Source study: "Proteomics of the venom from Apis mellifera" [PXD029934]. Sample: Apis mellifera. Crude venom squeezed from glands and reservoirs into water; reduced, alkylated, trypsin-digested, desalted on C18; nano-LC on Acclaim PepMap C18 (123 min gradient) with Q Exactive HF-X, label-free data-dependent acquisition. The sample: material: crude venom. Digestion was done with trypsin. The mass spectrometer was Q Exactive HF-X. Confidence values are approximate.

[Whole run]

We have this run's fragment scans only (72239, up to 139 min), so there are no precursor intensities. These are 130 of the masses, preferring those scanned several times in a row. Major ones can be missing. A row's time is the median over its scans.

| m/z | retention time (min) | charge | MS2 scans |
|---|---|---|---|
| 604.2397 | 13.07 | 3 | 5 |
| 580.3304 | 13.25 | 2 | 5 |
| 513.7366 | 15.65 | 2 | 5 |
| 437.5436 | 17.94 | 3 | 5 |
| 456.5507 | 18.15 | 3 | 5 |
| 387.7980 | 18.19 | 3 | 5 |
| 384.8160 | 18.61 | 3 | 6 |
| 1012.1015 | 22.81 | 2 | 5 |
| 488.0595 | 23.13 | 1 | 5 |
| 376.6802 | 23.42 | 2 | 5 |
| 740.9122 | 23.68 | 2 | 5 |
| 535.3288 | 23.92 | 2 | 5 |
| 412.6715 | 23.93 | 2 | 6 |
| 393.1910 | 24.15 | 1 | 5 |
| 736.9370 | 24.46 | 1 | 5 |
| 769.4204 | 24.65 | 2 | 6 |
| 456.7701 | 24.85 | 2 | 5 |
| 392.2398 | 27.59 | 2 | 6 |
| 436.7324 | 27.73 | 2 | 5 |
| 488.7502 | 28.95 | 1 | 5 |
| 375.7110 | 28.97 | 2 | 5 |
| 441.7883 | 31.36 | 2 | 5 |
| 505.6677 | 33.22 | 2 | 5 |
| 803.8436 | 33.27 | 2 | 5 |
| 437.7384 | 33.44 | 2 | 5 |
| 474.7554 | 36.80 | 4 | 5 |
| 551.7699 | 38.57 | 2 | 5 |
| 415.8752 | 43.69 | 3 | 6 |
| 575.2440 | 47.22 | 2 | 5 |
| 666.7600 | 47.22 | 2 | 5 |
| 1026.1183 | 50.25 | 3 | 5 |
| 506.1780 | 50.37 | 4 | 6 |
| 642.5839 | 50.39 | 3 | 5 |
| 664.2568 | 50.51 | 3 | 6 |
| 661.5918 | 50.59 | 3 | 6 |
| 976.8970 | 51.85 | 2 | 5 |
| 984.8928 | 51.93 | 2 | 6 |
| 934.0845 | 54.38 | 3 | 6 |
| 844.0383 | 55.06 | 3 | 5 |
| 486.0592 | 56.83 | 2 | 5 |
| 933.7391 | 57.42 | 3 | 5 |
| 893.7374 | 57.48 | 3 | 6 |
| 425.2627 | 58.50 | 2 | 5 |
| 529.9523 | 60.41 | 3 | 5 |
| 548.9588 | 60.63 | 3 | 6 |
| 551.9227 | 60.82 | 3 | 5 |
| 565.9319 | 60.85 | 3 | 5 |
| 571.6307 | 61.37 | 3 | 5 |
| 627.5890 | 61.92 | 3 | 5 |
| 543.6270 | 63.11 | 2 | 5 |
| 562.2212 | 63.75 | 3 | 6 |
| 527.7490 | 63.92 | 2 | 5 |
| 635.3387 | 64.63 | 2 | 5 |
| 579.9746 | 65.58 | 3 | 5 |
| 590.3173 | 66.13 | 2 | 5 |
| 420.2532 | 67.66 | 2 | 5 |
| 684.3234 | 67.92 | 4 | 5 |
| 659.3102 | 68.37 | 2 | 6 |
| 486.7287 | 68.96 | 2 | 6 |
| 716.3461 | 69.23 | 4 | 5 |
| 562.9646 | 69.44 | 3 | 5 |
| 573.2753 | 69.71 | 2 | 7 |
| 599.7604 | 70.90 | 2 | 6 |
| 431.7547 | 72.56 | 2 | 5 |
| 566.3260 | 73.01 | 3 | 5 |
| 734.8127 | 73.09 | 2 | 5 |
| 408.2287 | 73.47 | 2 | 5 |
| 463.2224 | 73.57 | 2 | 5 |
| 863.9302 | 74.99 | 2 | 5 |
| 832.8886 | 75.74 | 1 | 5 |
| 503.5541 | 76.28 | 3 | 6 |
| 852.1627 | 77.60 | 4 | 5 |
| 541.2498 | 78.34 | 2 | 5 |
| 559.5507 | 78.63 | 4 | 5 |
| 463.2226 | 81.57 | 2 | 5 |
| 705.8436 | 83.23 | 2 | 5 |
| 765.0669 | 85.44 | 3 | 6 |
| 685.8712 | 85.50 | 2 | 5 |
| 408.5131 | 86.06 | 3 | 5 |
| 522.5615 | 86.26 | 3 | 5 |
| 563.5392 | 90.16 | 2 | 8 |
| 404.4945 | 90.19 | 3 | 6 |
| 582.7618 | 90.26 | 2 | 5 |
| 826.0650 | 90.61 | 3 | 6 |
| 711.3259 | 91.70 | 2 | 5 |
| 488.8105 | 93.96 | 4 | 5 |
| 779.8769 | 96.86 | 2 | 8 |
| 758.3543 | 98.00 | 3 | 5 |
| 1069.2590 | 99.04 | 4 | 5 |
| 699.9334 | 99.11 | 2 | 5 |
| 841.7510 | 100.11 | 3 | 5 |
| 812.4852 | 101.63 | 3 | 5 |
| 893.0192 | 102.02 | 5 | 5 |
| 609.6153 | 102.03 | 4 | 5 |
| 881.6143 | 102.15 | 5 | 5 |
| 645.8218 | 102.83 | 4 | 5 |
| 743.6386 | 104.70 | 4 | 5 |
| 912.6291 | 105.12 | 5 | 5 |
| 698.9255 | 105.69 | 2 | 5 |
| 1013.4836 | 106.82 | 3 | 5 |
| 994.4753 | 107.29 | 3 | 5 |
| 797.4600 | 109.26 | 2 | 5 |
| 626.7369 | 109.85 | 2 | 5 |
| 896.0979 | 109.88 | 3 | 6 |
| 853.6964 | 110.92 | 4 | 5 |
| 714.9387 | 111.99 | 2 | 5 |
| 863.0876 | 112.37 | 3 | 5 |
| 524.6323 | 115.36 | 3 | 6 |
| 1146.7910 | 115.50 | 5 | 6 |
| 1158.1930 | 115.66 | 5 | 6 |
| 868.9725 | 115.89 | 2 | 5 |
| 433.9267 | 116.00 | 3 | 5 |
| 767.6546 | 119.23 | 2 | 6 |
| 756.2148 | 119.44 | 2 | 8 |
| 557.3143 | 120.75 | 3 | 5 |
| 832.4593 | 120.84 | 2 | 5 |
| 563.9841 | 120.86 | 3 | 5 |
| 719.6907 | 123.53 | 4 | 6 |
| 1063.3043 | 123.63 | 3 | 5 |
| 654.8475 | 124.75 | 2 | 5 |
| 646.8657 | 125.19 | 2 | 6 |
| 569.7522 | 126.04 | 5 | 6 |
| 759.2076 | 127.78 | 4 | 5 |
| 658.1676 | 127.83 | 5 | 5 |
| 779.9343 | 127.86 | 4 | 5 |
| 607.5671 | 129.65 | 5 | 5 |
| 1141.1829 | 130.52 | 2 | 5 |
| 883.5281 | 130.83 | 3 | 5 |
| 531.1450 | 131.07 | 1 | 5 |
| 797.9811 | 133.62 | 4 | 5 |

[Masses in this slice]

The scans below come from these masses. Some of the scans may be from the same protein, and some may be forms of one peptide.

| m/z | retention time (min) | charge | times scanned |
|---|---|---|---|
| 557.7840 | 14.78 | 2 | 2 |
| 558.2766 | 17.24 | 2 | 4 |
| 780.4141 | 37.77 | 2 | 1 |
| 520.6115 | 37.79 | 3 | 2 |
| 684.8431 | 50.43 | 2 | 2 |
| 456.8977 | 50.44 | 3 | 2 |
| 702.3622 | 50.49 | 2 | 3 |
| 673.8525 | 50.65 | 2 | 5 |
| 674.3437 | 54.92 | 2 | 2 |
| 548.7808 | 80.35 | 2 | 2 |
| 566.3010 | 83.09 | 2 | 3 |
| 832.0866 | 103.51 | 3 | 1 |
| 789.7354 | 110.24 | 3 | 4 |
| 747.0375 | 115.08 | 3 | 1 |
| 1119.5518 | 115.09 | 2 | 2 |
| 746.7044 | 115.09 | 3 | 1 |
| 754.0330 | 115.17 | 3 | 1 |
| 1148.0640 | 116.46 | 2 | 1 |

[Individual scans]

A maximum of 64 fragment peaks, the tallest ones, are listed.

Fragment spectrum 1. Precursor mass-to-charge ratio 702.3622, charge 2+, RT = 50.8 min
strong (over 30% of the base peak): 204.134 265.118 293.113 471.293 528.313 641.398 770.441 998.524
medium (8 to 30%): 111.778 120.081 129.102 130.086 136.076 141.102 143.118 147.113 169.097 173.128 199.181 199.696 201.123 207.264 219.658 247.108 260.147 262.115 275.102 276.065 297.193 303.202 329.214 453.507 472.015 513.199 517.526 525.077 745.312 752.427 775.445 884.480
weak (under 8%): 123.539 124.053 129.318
Fragment ions: no assignments
Best match: no confident match

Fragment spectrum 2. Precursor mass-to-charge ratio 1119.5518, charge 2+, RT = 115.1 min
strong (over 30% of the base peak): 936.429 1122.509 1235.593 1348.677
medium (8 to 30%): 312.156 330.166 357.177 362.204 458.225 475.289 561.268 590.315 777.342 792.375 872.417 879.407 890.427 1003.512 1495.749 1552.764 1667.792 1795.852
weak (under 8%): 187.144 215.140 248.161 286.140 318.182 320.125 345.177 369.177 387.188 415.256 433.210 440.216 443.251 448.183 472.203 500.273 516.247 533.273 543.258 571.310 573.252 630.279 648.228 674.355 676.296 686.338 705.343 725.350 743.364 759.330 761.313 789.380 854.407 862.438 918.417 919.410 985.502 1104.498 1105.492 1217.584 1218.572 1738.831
Fragment ions:
248.161: y2 +TK
362.204: y3 +N
475.289: y4 +I
590.315: y5 +D
705.343: y6 +D
792.375: y7 +S
879.407: y8 +S
936.429: y9 +G
1122.509: y10 +W
1235.593: y11 +I
1348.677: y12 +I
1495.749: y13 +F
1552.764: y14 +G
1667.792: y15 +D
1738.831: y16 +A
1795.852: y17 +G
215.140: b2 +IT
330.166: b3 +D
443.251: b4 +L
500.273: b5 +G
571.310: b6 +A
686.338: b7 +D
743.364: b8 +G
890.427: b9 +F
1003.512: b10 +I
345.177: y3-NH3
918.417: y9-H2O
919.410: y9-NH3
1104.498: y10-H2O
1105.492: y10-NH3
1217.584: y11-H2O
1218.572: y11-NH3
312.156: b3-H2O
725.350: b8-H2O
872.417: b9-H2O
985.502: b10-H2O
187.144: a2
415.256: a4
862.438: a9
286.140: int(DLG)
318.182: int(GFI)
320.125: int(DGF)
357.177: int(DLGA)
387.188: int(TDLG)
433.210: int(DGFI)
Best match: ITDLGADGFIIWGSSDDINTK
Assignment confidence: 0.99

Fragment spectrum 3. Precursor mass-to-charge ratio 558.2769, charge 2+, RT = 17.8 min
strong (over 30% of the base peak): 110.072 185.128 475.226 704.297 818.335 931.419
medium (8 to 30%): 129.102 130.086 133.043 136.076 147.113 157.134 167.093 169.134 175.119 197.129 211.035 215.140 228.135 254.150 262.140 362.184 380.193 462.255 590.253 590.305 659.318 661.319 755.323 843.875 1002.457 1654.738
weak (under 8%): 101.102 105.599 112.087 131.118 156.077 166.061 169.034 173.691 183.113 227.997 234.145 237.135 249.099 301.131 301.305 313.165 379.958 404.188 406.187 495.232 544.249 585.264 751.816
Fragment ions:
175.119: y1 +R
404.188: y3 +ND
475.226: y4 +A
590.253: y5 +N(+0.98)
704.297: y6 +N
818.335: y7 +N
931.419: y8 +L
1002.457: y9 +A
185.128: b2 +IA
157.134: a2
112.087: R-NH3 immonium
Best match: IALNNN(+0.98)ANDR
Assignment confidence: 0.99

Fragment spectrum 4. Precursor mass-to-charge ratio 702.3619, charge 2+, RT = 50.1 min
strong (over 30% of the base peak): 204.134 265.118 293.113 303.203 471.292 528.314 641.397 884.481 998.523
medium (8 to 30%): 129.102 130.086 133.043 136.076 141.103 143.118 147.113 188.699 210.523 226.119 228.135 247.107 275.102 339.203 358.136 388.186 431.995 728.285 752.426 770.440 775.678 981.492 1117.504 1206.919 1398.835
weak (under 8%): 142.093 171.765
Fragment ions: no assignments
Best match: none found

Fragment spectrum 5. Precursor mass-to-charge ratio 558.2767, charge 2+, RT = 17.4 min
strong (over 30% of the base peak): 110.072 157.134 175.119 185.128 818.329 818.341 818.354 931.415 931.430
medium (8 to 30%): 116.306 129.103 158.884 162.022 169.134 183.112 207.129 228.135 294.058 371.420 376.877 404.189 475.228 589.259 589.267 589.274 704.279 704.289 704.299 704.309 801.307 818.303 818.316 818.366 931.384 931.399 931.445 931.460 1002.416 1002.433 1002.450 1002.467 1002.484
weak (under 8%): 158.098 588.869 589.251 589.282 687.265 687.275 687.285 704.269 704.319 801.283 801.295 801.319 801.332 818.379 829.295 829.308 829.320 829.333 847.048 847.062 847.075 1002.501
Same precursor as scan 3 and at about the same time. A modification may sit on another residue here, which would move the fragments between the two sites. The peaks in common include scan 3's b2, y1, y3, y4, y6, y7, y8 and y9.
Fragment ions:
175.119: y1 +R
404.189: y3 +ND
475.228: y4 +A
589.267: y5 +N
704.299: y6 +N(+0.98)
818.341: y7 +N
931.430: y8 +L
1002.467: y9 +A
185.128: b2 +IA
687.265: y6-NH3
801.307: y7-NH3
157.134: a2
Best match: IALNN(+0.98)NANDR
Assignment confidence: 0.95

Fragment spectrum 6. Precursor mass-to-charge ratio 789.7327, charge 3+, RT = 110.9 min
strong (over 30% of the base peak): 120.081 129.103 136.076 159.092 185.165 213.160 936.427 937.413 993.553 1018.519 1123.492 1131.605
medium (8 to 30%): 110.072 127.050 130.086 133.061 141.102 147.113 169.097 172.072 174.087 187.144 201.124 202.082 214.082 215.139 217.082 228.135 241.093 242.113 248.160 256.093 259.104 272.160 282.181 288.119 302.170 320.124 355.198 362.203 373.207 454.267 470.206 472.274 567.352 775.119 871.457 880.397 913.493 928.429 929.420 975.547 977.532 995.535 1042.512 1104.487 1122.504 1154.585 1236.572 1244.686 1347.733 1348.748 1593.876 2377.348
Fragment ions: no assignments
Best match: unidentified

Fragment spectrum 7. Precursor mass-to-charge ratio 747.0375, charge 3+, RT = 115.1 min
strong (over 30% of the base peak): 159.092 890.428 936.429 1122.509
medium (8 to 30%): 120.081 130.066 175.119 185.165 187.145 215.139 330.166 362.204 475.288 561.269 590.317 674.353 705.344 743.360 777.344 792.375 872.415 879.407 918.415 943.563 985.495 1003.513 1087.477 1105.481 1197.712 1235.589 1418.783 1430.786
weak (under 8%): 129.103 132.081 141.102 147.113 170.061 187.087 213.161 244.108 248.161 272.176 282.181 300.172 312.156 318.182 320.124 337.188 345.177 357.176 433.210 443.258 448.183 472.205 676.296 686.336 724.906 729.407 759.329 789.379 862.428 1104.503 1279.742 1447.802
Fragment ions:
147.113: y1 +K
248.161: y2 +T
362.204: y3 +N
475.288: y4 +I
590.317: y5 +D
705.344: y6 +D
792.375: y7 +S
879.407: y8 +S
936.429: y9 +G
1122.509: y10 +W
1235.589: y11 +I
215.139: b2 +IT
330.166: b3 +D
686.336: b7
743.360: b8 +G
890.428: b9 +F
1003.513: b10 +I
129.103: y1-H2O
345.177: y3-NH3
918.415: y9-H2O
1104.503: y10-H2O
1105.481: y10-NH3
312.156: b3-H2O
872.415: b9-H2O
985.495: b10-H2O
187.145: a2
862.428: a9
244.108: int(WG)
272.176: int(IW-CO)
300.172: int(IW)
318.182: int(GFI)
320.124: int(DGF)
357.176: int(DLGA)
433.210: int(DGFI)
120.081: F immonium
159.092: W immonium
Best match: ITDLGADGFIIWGSSDDINTK with an M+1 precursor
Assignment confidence: 0.99

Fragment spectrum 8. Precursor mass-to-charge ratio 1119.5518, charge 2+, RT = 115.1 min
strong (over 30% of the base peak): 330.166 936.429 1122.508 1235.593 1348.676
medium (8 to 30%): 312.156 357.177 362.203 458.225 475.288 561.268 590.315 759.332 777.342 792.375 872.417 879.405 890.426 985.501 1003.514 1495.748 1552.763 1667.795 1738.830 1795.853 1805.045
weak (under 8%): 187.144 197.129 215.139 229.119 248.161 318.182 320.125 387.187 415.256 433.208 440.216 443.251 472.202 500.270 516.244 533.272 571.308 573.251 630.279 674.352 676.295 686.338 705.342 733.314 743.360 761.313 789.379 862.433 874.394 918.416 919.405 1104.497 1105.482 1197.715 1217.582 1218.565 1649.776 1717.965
Same precursor as scan 2 and at about the same time. The peaks in common include scan 2's y10, y11, y12, y13, y14, y15, y16 and y17.
Fragment ions:
248.161: y2 +TK
362.203: y3 +N
475.288: y4 +I
590.315: y5 +D
705.342: y6 +D
792.375: y7 +S
879.405: y8 +S
936.429: y9 +G
1122.508: y10 +W
1235.593: y11 +I
1348.676: y12 +I
1495.748: y13 +F
1552.763: y14 +G
1667.795: y15 +D
1738.830: y16 +A
1795.853: y17 +G
215.139: b2 +IT
330.166: b3 +D
443.251: b4 +L
500.270: b5 +G
571.308: b6 +A
686.338: b7 +D
743.360: b8 +G
890.426: b9 +F
1003.514: b10 +I
918.416: y9-H2O
919.405: y9-NH3
1104.497: y10-H2O
1105.482: y10-NH3
1217.582: y11-H2O
1218.565: y11-NH3
1649.776: y15-H2O
197.129: b2-H2O
312.156: b3-H2O
872.417: b9-H2O
985.501: b10-H2O
187.144: a2
415.256: a4
862.433: a9
229.119: int(DL)
318.182: int(GFI)
320.125: int(DGF)
357.177: int(DLGA)
387.187: int(TDLG)
433.208: int(DGFI)
Best match: ITDLGADGFIIWGSSDDINTK
Assignment confidence: 0.99

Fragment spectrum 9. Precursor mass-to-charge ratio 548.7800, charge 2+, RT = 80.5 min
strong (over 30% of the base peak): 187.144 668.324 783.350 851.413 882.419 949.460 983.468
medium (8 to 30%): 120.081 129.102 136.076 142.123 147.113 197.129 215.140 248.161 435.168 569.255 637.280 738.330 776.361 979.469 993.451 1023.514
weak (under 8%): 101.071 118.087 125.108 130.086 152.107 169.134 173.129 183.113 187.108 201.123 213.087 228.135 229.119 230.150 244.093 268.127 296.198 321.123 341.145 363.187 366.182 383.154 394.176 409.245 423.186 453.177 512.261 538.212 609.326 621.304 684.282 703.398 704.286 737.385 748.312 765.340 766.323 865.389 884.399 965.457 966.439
Fragment ions:
118.087: y1 +V
383.154: y3 +D(+21.98)Q
569.255: y5 +SV
668.324: y6 +V
783.350: y7 +D
882.419: y8 +V
983.468: y9 +T
215.140: b2 +LT
851.413: b8
979.469: b9 +Q
228.135: y2-H2O
229.119: y2-NH3
765.340: y7-H2O
766.323: y7-NH3
865.389: y8-NH3
965.457: y9-H2O
966.439: y9-NH3
197.129: b2-H2O
296.198: b3-H2O
187.144: a2
173.129: int(TV-CO)
183.113: int(TV-H2O)
187.108: int(VS)
201.123: int(TV)
423.186: int(VSVD(+21.98))
101.071: Q immonium
Best match: LTVDVSVDQV with a sodium ion in place of a proton (+21.982 Da) (unlocalised)
Assignment confidence: 0.90

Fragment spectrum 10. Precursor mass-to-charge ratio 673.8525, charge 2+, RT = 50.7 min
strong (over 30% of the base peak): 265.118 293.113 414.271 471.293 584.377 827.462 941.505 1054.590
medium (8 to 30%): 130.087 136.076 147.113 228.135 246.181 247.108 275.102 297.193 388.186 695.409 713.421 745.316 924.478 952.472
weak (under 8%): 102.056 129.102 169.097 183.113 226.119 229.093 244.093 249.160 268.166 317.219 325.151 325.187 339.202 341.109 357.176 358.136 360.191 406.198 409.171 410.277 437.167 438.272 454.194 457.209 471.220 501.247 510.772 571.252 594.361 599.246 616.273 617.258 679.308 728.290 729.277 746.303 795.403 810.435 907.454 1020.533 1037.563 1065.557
Fragment ions:
147.113: y1 +K
246.181: y2 +V
317.219: y3 +A
414.271: y4 +P
471.293: y5 +G
584.377: y6 +L
713.421: y7 +E
827.462: y8 +N
941.505: y9 +N
1054.590: y10 +L
293.113: b2 +EY
406.198: b3 +L
129.102: y1-H2O
130.087: y1-NH3
695.409: y7-H2O
810.435: y8-NH3
924.478: y9-NH3
1037.563: y10-NH3
275.102: b2-H2O
388.186: b3-H2O
616.273: b5-H2O
617.258: b5-NH3
745.316: b6-H2O
746.303: b6-NH3
102.056: a1
265.118: a2
169.097: int(PA)
226.119: int(GPA)
228.135: int(LN)
229.093: int(NN)
244.093: int(NE)
268.166: int(LGP)
325.187: int(GPAV)
339.202: int(LGPA)
357.176: int(NEL)
358.136: int(NNE)
471.220: int(LNNE)
136.076: Y immonium
Best match: EYLNNELGPAVK
Assignment confidence: 0.99

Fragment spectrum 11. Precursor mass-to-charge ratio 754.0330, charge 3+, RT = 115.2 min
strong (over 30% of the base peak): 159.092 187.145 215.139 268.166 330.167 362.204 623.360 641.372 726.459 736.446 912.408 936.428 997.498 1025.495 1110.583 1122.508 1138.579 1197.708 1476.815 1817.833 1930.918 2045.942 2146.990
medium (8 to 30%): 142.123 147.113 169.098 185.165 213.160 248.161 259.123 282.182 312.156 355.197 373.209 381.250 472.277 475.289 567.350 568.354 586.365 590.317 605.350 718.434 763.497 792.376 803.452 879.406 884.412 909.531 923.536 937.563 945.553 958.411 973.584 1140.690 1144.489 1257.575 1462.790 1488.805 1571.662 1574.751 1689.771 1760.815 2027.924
Compared with scan 2, this peptide measures about 21.99 Da heavier. Recurring here: scan 2's y2, y3, y4, y5, y7, y8, y9 and y10. Shifted by that mass: that scan's b9 to 912.408, b10 to 1025.495, y15 to 1689.771, y16 to 1760.815, y17 to 1817.833.
Fragment ions:
147.113: y1 +K
248.161: y2 +T
362.204: y3 +N
475.289: y4 +I
590.317: y5 +D
792.376: y7 +SD
879.406: y8 +S
936.428: y9 +G
1122.508: y10 +W
1689.771: y15
1760.815: y16 +A
1817.833: y17 +G
1930.918: y18 +L
2045.942: y19 +D
2146.990: y20 +T
215.139: b2 +IT
330.167: b3 +D
912.408: b9
1025.495: b10 +I
1138.579: b11 +I
2027.924: y19-H2O
312.156: b3-H2O
187.145: a2
884.412: a9
997.498: a10
1110.583: a11
159.092: W immonium
Best match: ITDLGADGFIIWGSSDDINTK + a sodium ion in place of a proton (+21.982 Da) (site open)
Assignment confidence: 0.90

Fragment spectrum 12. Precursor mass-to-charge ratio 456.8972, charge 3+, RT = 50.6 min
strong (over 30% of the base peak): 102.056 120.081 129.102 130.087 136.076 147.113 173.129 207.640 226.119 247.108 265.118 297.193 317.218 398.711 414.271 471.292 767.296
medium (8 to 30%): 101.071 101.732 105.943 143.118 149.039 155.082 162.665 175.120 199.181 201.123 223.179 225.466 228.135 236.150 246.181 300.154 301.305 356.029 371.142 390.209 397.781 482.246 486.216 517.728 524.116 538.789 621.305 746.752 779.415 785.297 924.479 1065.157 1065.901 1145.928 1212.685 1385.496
Against scan 10, the neutral mass is about 21.98 Da heavier. The peaks in common include that scan's y1, y2, y3, y4 and y5.
Fragment ions:
147.113: y1 +K
246.181: y2 +V
317.218: y3 +A
414.271: y4 +P
207.640: y4²⁺
471.292: y5 +G
236.150: y5²⁺
482.246: y9²⁺
538.789: y10²⁺ +L
129.102: y1-H2O
130.087: y1-NH3
767.296: b6-H2O
102.056: a1
265.118: a2
226.119: int(GPA)
136.076: Y immonium
Best match: EYLNNELGPAVK plus a sodium ion in place of a proton (+21.982 Da), site not determined
Assignment confidence: 0.90

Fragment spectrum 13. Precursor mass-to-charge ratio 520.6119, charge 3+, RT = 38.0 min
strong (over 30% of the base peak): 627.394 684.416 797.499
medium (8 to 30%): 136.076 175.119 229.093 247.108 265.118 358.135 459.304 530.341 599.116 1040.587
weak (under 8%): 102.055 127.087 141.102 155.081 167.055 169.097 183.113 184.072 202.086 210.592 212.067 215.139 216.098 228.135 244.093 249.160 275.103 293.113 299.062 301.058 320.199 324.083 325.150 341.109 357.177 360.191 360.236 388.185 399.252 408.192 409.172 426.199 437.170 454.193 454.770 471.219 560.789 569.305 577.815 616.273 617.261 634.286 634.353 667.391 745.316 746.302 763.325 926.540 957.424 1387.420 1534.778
Relative to scan 10, the neutral mass is about 213.12 Da heavier. Recurring here: scan 10's b2. Shifted by that mass: scan 10's y1 to 360.236 (y2 here), y2 to 459.304 (y3 here), y3 to 530.341 (y4 here), y4 to 627.394 (y5 here), y5 to 684.416 (y6 here).
Fragment ions:
175.119: y1 +R
360.236: y2 +K(+57.02)
459.304: y3 +V
530.341: y4 +A
627.394: y5 +P
684.416: y6 +G
797.499: y7 +L
399.252: y7²⁺
926.540: y8 +E
1040.587: y9 +N
577.815: y10²⁺ +N
634.353: y11²⁺ +L
293.113: b2 +EY
634.286: b5 +LNN
763.325: b6 +E
667.391: y6-NH3
454.770: y8-H2O²⁺
569.305: y10-NH3²⁺
275.103: b2-H2O
388.185: b3-H2O
616.273: b5-H2O
617.261: b5-NH3
745.316: b6-H2O
746.302: b6-NH3
102.055: a1
265.118: a2
127.087: int(GP-CO)
141.102: int(PA-CO)
155.081: int(GP)
169.097: int(PA)
216.098: int(NE-CO)
228.135: int(LN)
229.093: int(NN)
244.093: int(NE)
357.177: int(NEL)
358.135: int(NNE)
471.219: int(LNNE)
136.076: Y immonium
Best match: EYLNNELGPAVK(+57.02)R
Assignment confidence: 0.90

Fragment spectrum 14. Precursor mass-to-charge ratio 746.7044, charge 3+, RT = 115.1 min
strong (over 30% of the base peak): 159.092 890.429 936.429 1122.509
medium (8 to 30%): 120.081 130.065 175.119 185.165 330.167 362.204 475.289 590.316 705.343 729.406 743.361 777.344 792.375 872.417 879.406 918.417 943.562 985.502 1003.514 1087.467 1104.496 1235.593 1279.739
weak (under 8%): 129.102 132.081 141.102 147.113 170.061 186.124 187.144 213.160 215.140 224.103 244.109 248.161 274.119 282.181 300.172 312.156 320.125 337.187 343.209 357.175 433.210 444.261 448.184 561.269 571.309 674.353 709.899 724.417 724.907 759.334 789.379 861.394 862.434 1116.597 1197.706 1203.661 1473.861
The same neutral mass as scan 2, at another charge and at about the same time. The peaks in common include scan 2's y4, y5, y6, y7, y8, y9, y10 and y11.
Fragment ions:
147.113: y1 +K
248.161: y2 +T
362.204: y3 +N
475.289: y4 +I
590.316: y5 +D
705.343: y6 +D
792.375: y7 +S
879.406: y8 +S
936.429: y9 +G
1122.509: y10 +W
1235.593: y11 +I
215.140: b2 +IT
330.167: b3 +D
571.309: b6 +LGA
743.361: b8 +DG
890.429: b9 +F
1003.514: b10 +I
1116.597: b11 +I
129.102: y1-H2O
861.394: y8-H2O
918.417: y9-H2O
1104.496: y10-H2O
312.156: b3-H2O
872.417: b9-H2O
985.502: b10-H2O
187.144: a2
862.434: a9
244.109: int(WG)
300.172: int(IW)
320.125: int(DGF)
357.175: int(DLGA)
433.210: int(DGFI)
120.081: F immonium
159.092: W immonium
Best match: ITDLGADGFIIWGSSDDINTK
Assignment confidence: 0.99

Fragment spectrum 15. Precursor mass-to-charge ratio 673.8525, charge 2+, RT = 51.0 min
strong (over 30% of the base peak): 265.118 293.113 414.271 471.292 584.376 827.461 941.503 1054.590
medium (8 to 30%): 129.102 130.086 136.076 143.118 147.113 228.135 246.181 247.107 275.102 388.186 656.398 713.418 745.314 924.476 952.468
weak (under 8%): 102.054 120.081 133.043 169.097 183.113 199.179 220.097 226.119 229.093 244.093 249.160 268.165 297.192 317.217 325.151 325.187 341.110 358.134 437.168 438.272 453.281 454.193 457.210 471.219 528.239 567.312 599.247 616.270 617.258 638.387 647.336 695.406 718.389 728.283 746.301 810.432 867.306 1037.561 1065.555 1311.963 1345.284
The same precursor as scan 10 and at about the same time. Recurring here: scan 10's y3, y4, y5, y6, y7, y8, y9 and y10.
Fragment ions:
147.113: y1 +K
246.181: y2 +V
317.217: y3 +A
414.271: y4 +P
471.292: y5 +G
584.376: y6 +L
713.418: y7 +E
827.461: y8 +N
941.503: y9 +N
1054.590: y10 +L
293.113: b2 +EY
129.102: y1-H2O
130.086: y1-NH3
695.406: y7-H2O
810.432: y8-NH3
924.476: y9-NH3
1037.561: y10-NH3
275.102: b2-H2O
388.186: b3-H2O
616.270: b5-H2O
617.258: b5-NH3
745.314: b6-H2O
746.301: b6-NH3
102.054: a1
265.118: a2
169.097: int(PA)
226.119: int(GPA)
228.135: int(LN)
229.093: int(NN)
244.093: int(NE)
268.165: int(LGP)
325.187: int(GPAV)
358.134: int(NNE)
471.219: int(LNNE)
136.076: Y immonium
Best match: EYLNNELGPAVK
Assignment confidence: 0.99

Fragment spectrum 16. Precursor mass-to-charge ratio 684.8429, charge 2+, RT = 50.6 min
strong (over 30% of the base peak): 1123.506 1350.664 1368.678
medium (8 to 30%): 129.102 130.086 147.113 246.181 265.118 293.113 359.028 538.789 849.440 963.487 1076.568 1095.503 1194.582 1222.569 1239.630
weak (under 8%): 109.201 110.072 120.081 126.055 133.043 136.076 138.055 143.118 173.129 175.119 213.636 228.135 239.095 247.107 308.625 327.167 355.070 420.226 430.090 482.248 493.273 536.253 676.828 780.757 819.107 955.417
Same neutral mass as scan 12, in a different charge state and at about the same time. Shared peaks include scan 12's y1, y2, y9²⁺ and y10²⁺.
Fragment ions:
147.113: y1 +K
246.181: y2 +V
849.440: y8
963.487: y9 +N
482.248: y9²⁺
1076.568: y10 +L
538.789: y10²⁺
1239.630: y11 +Y
293.113: b2 +EY
955.417: b8
1123.506: b10 +PA
1222.569: b11 +V
129.102: y1-H2O
130.086: y1-NH3
265.118: a2
1095.503: a10
1194.582: a11
1368.678: parent
228.135: int(LN)
136.076: Y immonium
Best match: EYLNNELGPAVK and a sodium ion in place of a proton (+21.982 Da), position not fixed by the fragments
Assignment confidence: 0.90

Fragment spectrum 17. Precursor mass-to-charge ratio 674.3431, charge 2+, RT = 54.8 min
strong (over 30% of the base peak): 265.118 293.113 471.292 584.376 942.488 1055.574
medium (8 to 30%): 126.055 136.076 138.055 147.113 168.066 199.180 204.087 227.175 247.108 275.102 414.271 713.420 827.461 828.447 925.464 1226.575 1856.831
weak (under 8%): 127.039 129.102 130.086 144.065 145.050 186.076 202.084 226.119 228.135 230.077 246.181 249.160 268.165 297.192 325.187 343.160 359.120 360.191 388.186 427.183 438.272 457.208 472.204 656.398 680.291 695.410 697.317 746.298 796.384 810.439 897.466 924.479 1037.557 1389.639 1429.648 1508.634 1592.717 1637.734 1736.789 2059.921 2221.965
Against scan 10, the neutral mass is about 0.98 Da heavier. Shared peaks include that scan's b2, y1, y2, y4, y5, y6, y7 and y8. Shifted by that mass: scan 10's y9 to 942.488, y10 to 1055.574.
Fragment ions:
147.113: y1 +K
246.181: y2 +V
414.271: y4 +PA
471.292: y5 +G
584.376: y6 +L
713.420: y7 +E
827.461: y8 +N
942.488: y9 +N(+0.98)
1055.574: y10 +L
293.113: b2 +EY
129.102: y1-H2O
130.086: y1-NH3
695.410: y7-H2O
810.439: y8-NH3
924.479: y9-H2O
925.464: y9-NH3
1037.557: y10-H2O
275.102: b2-H2O
388.186: b3-H2O
746.298: b6-H2O
265.118: a2
202.084: int(N(+0.98)N-CO)
226.119: int(GPA)
230.077: int(N(+0.98)N)
268.165: int(LGP)
325.187: int(GPAV)
343.160: int(LN(+0.98)N)
359.120: int(N(+0.98)NE)
472.204: int(LN(+0.98)NE)
136.076: Y immonium
Best match: EYLN(+0.98)NELGPAVK
Assignment confidence: 0.60
Could also be: EYLNN(+0.98)ELGPAVK, 0.40

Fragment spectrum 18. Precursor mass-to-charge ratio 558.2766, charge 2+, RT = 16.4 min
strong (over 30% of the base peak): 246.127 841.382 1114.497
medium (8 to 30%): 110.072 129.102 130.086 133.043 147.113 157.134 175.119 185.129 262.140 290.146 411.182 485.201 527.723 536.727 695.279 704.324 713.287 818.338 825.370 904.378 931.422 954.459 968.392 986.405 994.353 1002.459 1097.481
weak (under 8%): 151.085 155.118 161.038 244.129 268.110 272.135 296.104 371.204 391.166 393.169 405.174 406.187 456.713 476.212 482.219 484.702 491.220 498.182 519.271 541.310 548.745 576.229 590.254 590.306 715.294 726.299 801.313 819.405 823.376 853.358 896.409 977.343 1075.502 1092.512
The same precursor as scan 5. A modification may sit on another residue here, which would move the fragments between the two sites. Shared peaks include scan 5's b2, y1, y7, y8 and y9.
Fragment ions:
175.119: y1 +R
290.146: y2 +D
405.174: y3 +N(+0.98)
476.212: y4 +A
590.254: y5 +N
818.338: y7 +NN
931.422: y8 +L
1002.459: y9 +A
185.129: b2 +IA
272.135: y2-H2O
801.313: y7-NH3
157.134: a2
Best match: IALNNNAN(+0.98)DR
Assignment confidence: 0.99

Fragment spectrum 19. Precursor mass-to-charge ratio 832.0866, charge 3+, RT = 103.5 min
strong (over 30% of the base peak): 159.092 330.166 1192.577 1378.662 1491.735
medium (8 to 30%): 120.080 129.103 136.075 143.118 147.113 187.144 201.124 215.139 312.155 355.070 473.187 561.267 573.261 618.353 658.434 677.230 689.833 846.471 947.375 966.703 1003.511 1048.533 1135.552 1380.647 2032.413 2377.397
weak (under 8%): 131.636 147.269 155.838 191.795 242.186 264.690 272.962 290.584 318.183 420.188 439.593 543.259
Fragment ions:
147.113: y1 +K
618.353: y5
846.471: y7 +DI
1048.533: y9 +SD
1135.552: y10 +S
1192.577: y11 +G
1378.662: y12 +W
689.833: y12²⁺
1491.735: y13 +I
215.139: b2 +IT
330.166: b3 +D
1003.511: b10
129.103: y1-H2O
201.124: y2-NH3
312.155: b3-H2O
187.144: a2
318.183: int(GFI)
120.080: F immonium
159.092: W immonium
Best match: ITDLGADGFIIWGSSDDINTK(+57.02)AK
Assignment confidence: 0.35

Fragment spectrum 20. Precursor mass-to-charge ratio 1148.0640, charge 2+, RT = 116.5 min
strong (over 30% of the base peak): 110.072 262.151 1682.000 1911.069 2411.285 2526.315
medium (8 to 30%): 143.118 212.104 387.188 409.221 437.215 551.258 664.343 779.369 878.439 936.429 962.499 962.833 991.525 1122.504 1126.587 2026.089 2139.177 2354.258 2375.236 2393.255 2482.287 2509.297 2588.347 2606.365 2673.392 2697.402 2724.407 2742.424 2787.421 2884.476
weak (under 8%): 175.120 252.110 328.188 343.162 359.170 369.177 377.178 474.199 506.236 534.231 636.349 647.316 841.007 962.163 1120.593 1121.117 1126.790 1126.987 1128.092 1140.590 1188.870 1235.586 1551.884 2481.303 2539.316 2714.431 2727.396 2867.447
Fragment ions:
936.429: y9
1122.504: y10 +W
1235.586: y11 +I
387.188: b3 +(+57.02)-ITD
369.177: b3-H2O
143.118: a1
Best match: (+57.02)-ITDLGADGFIIWGSSDDINTK
Assignment confidence: 0.35

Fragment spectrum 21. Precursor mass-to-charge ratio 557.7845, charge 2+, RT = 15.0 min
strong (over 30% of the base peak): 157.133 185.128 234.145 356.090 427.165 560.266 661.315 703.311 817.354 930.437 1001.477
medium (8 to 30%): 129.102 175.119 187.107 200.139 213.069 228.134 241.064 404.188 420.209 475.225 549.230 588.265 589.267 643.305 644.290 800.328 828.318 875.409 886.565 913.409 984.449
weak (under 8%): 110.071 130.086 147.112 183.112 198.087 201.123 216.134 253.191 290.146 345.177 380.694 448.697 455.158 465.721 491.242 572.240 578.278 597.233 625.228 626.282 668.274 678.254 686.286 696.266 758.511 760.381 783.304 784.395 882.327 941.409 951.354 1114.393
Relative to scan 18, the neutral mass is about 0.98 Da lighter. The peaks in common include that scan's b2, y1 and y2. Moved by the same mass: that scan's y3 to 404.188, y4 to 475.225, y5 to 589.267, y7 to 817.354, y8 to 930.437.
Fragment ions:
175.119: y1 +R
290.146: y2 +D
404.188: y3 +N
475.225: y4 +A
589.267: y5 +N
703.311: y6 +N
817.354: y7 +N
930.437: y8 +L
465.721: y8²⁺
1001.477: y9 +A
185.128: b2 +IA
572.240: y5-NH3
686.286: y6-NH3
800.328: y7-NH3
913.409: y8-NH3
984.449: y9-NH3
157.133: a2
200.139: int(LN-CO)
228.134: int(LN)
Best match: IALNNNANDR
Assignment confidence: 0.99

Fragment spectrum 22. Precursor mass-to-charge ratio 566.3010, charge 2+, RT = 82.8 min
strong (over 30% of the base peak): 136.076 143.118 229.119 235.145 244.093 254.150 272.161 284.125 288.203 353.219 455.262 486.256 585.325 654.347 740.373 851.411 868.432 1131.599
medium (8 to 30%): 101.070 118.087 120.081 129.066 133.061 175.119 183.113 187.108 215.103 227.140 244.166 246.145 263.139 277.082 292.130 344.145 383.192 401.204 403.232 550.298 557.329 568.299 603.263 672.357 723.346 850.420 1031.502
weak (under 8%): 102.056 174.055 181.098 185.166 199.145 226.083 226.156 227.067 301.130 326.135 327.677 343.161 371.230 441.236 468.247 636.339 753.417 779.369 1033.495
Fragment ions:
118.087: y1 +V
246.145: y2 +Q
272.161: b2 +(+57.02)-LT
371.230: b3 +V
486.256: b4 +D
585.325: b5 +V
672.357: b6 +S
229.119: y2-NH3
343.161: y3-H2O
344.145: y3-NH3
254.150: b2-H2O
353.219: b3-H2O
468.247: b4-H2O
654.347: b6-H2O
753.417: b7-H2O
143.118: a1
244.166: a2
557.329: a5
1131.599: parent
187.108: int(VS)
215.103: int(VD)
244.093: int(DQ)
401.204: int(VDVS)
101.070: Q immonium
Best match: (+57.02)-LTVDVSVDQV
Assignment confidence: 0.70

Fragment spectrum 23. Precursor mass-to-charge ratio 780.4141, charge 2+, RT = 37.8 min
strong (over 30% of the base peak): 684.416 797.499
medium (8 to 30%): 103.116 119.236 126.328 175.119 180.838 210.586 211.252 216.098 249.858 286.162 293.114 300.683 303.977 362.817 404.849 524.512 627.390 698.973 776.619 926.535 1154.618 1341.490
The same neutral mass as scan 13, in a different charge state and at about the same time. Shared peaks include scan 13's b2, y1, y5, y6, y7 and y8.
Fragment ions:
175.119: y1 +R
627.390: y5
684.416: y6 +G
797.499: y7 +L
926.535: y8 +E
1154.618: y10 +NN
293.114: b2 +EY
Best match: EYLNNELGPAVK(+57.02)R
Assignment confidence: 0.70

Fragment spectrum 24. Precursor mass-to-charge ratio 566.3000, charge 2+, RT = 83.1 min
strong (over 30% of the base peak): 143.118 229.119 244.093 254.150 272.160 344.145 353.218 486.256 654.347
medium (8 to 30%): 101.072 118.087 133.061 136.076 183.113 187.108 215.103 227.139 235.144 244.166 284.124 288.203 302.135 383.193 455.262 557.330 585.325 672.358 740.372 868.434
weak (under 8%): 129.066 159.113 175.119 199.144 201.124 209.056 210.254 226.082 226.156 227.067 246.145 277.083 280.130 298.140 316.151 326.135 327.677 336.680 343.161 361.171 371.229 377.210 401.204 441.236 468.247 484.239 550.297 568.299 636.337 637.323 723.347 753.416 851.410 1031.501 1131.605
Fragment ions:
118.087: y1 +V
246.145: y2 +Q
361.171: y3 +D
272.160: b2 +(+57.02)-LT
371.229: b3 +V
486.256: b4 +D
585.325: b5 +V
672.358: b6 +S
229.119: y2-NH3
343.161: y3-H2O
344.145: y3-NH3
254.150: b2-H2O
353.218: b3-H2O
468.247: b4-H2O
654.347: b6-H2O
753.416: b7-H2O
868.434: b8-H2O
143.118: a1
244.166: a2
557.330: a5
159.113: int(VS-CO)
183.113: int(TV-H2O)
187.108: int(VS)
201.124: int(TV)
215.103: int(VD)
244.093: int(DQ)
284.124: int(DVS-H2O)
298.140: int(TVD-H2O)
302.135: int(DVS)
316.151: int(TVD)
401.204: int(VDVS)
101.072: Q immonium
Best match: (+57.02)-LTVDVSVDQV
Assignment confidence: 0.75

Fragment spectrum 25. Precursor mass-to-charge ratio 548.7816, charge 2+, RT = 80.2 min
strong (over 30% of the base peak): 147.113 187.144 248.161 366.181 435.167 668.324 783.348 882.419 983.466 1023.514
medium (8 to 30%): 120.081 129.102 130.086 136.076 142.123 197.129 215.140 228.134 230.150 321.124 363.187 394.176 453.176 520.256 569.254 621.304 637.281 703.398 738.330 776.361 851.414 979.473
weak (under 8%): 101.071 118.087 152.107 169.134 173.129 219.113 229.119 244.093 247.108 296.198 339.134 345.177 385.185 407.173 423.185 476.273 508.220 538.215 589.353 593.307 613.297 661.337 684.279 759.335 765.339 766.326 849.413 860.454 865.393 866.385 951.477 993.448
The same precursor as scan 9 and at about the same time. Recurring here: that scan's b8, b9, y1, y5, y6, y7, y8 and y9.
Fragment ions:
118.087: y1 +V
569.254: y5
668.324: y6 +V
783.348: y7 +D
882.419: y8 +V
983.466: y9 +T
215.140: b2 +LT
851.414: b8
979.473: b9 +Q
228.134: y2-H2O
229.119: y2-NH3
765.339: y7-H2O
766.326: y7-NH3
865.393: y8-NH3
197.129: b2-H2O
296.198: b3-H2O
187.144: a2
951.477: a9
423.185: int(VSVD(+21.98))
101.071: Q immonium
Best match: LTVDVSVDQV and a sodium ion in place of a proton (+21.982 Da), position not fixed by the fragments
Assignment confidence: 0.90

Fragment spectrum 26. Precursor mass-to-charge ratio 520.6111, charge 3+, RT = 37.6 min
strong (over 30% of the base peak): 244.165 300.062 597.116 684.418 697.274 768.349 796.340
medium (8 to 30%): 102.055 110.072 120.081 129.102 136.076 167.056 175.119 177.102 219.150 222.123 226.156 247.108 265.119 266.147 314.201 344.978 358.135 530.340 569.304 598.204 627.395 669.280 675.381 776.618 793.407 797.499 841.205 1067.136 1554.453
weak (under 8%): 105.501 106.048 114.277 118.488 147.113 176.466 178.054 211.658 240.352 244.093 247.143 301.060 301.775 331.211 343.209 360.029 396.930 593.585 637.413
Fragment ions:
175.119: y1 +R
530.340: y4 +AVK(+57.02)
627.395: y5 +P
314.201: y5²⁺
684.418: y6 +G
797.499: y7 +L
343.209: y2-NH3
569.304: y10-NH3²⁺
102.055: a1
265.119: a2
358.135: int(NNE)
136.076: Y immonium
Best match: EYLNNELGPAVK(+57.02)R
Assignment confidence: 0.40

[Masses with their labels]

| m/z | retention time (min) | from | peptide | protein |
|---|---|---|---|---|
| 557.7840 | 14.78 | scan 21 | IALNNNANDR | Hyaluronidase (Q08169) |
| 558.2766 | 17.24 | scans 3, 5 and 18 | IALNNNAN(+0.98)DR | Hyaluronidase (Q08169) |
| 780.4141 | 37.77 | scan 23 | EYLNNELGPAVK(+57.02)R (uncertain) | Hyaluronidase (Q08169), if the peptide is right |
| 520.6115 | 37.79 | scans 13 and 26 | EYLNNELGPAVK(+57.02)R | Hyaluronidase (Q08169) |
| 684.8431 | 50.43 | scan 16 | EYLNNELGPAVK, carrying a sodium ion in place of a proton (+21.982 Da) at an undetermined site | Hyaluronidase (Q08169) |
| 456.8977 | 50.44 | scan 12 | EYLNNELGPAVK + a sodium ion in place of a proton (+21.982 Da) (site open) | Hyaluronidase (Q08169) |
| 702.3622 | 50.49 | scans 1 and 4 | no label | - |
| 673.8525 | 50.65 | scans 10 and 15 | EYLNNELGPAVK | Hyaluronidase (Q08169) |
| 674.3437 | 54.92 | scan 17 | EYLN(+0.98)NELGPAVK (site uncertain) | Hyaluronidase (Q08169) |
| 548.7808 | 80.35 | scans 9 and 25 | LTVDVSVDQV + a sodium ion in place of a proton (+21.982 Da) (site open) | Hyaluronidase (Q08169) |
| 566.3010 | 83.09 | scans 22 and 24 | (+57.02)-LTVDVSVDQV (uncertain) | Hyaluronidase (Q08169), if the peptide is right |
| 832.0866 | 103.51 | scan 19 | ITDLGADGFIIWGSSDDINTK(+57.02)AK (only a guess) | Hyaluronidase (Q08169), if the peptide is right |
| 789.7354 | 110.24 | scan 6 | no label | - |
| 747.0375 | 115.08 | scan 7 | ITDLGADGFIIWGSSDDINTK with an M+1 precursor | Hyaluronidase (Q08169) |
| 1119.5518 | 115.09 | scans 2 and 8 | ITDLGADGFIIWGSSDDINTK | Hyaluronidase (Q08169) |
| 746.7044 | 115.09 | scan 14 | ITDLGADGFIIWGSSDDINTK | Hyaluronidase (Q08169) |
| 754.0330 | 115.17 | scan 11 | ITDLGADGFIIWGSSDDINTK + a sodium ion in place of a proton (+21.982 Da) (site open) | Hyaluronidase (Q08169) |
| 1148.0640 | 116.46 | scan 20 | (+57.02)-ITDLGADGFIIWGSSDDINTK (only a guess) | Hyaluronidase (Q08169), if the peptide is right |

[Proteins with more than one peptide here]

- Scans 2, 3, 5, 7, 8, 9, 10, 11, 12, 13, 14, 15, 16, 17, 18, 21 and 25: 5 peptides of Hyaluronidase (Q08169). These scans cover residues 322-342 and 350-382 of its 382 residues. Scans 19, 20, 22, 23, 24 and 26 may belong here too.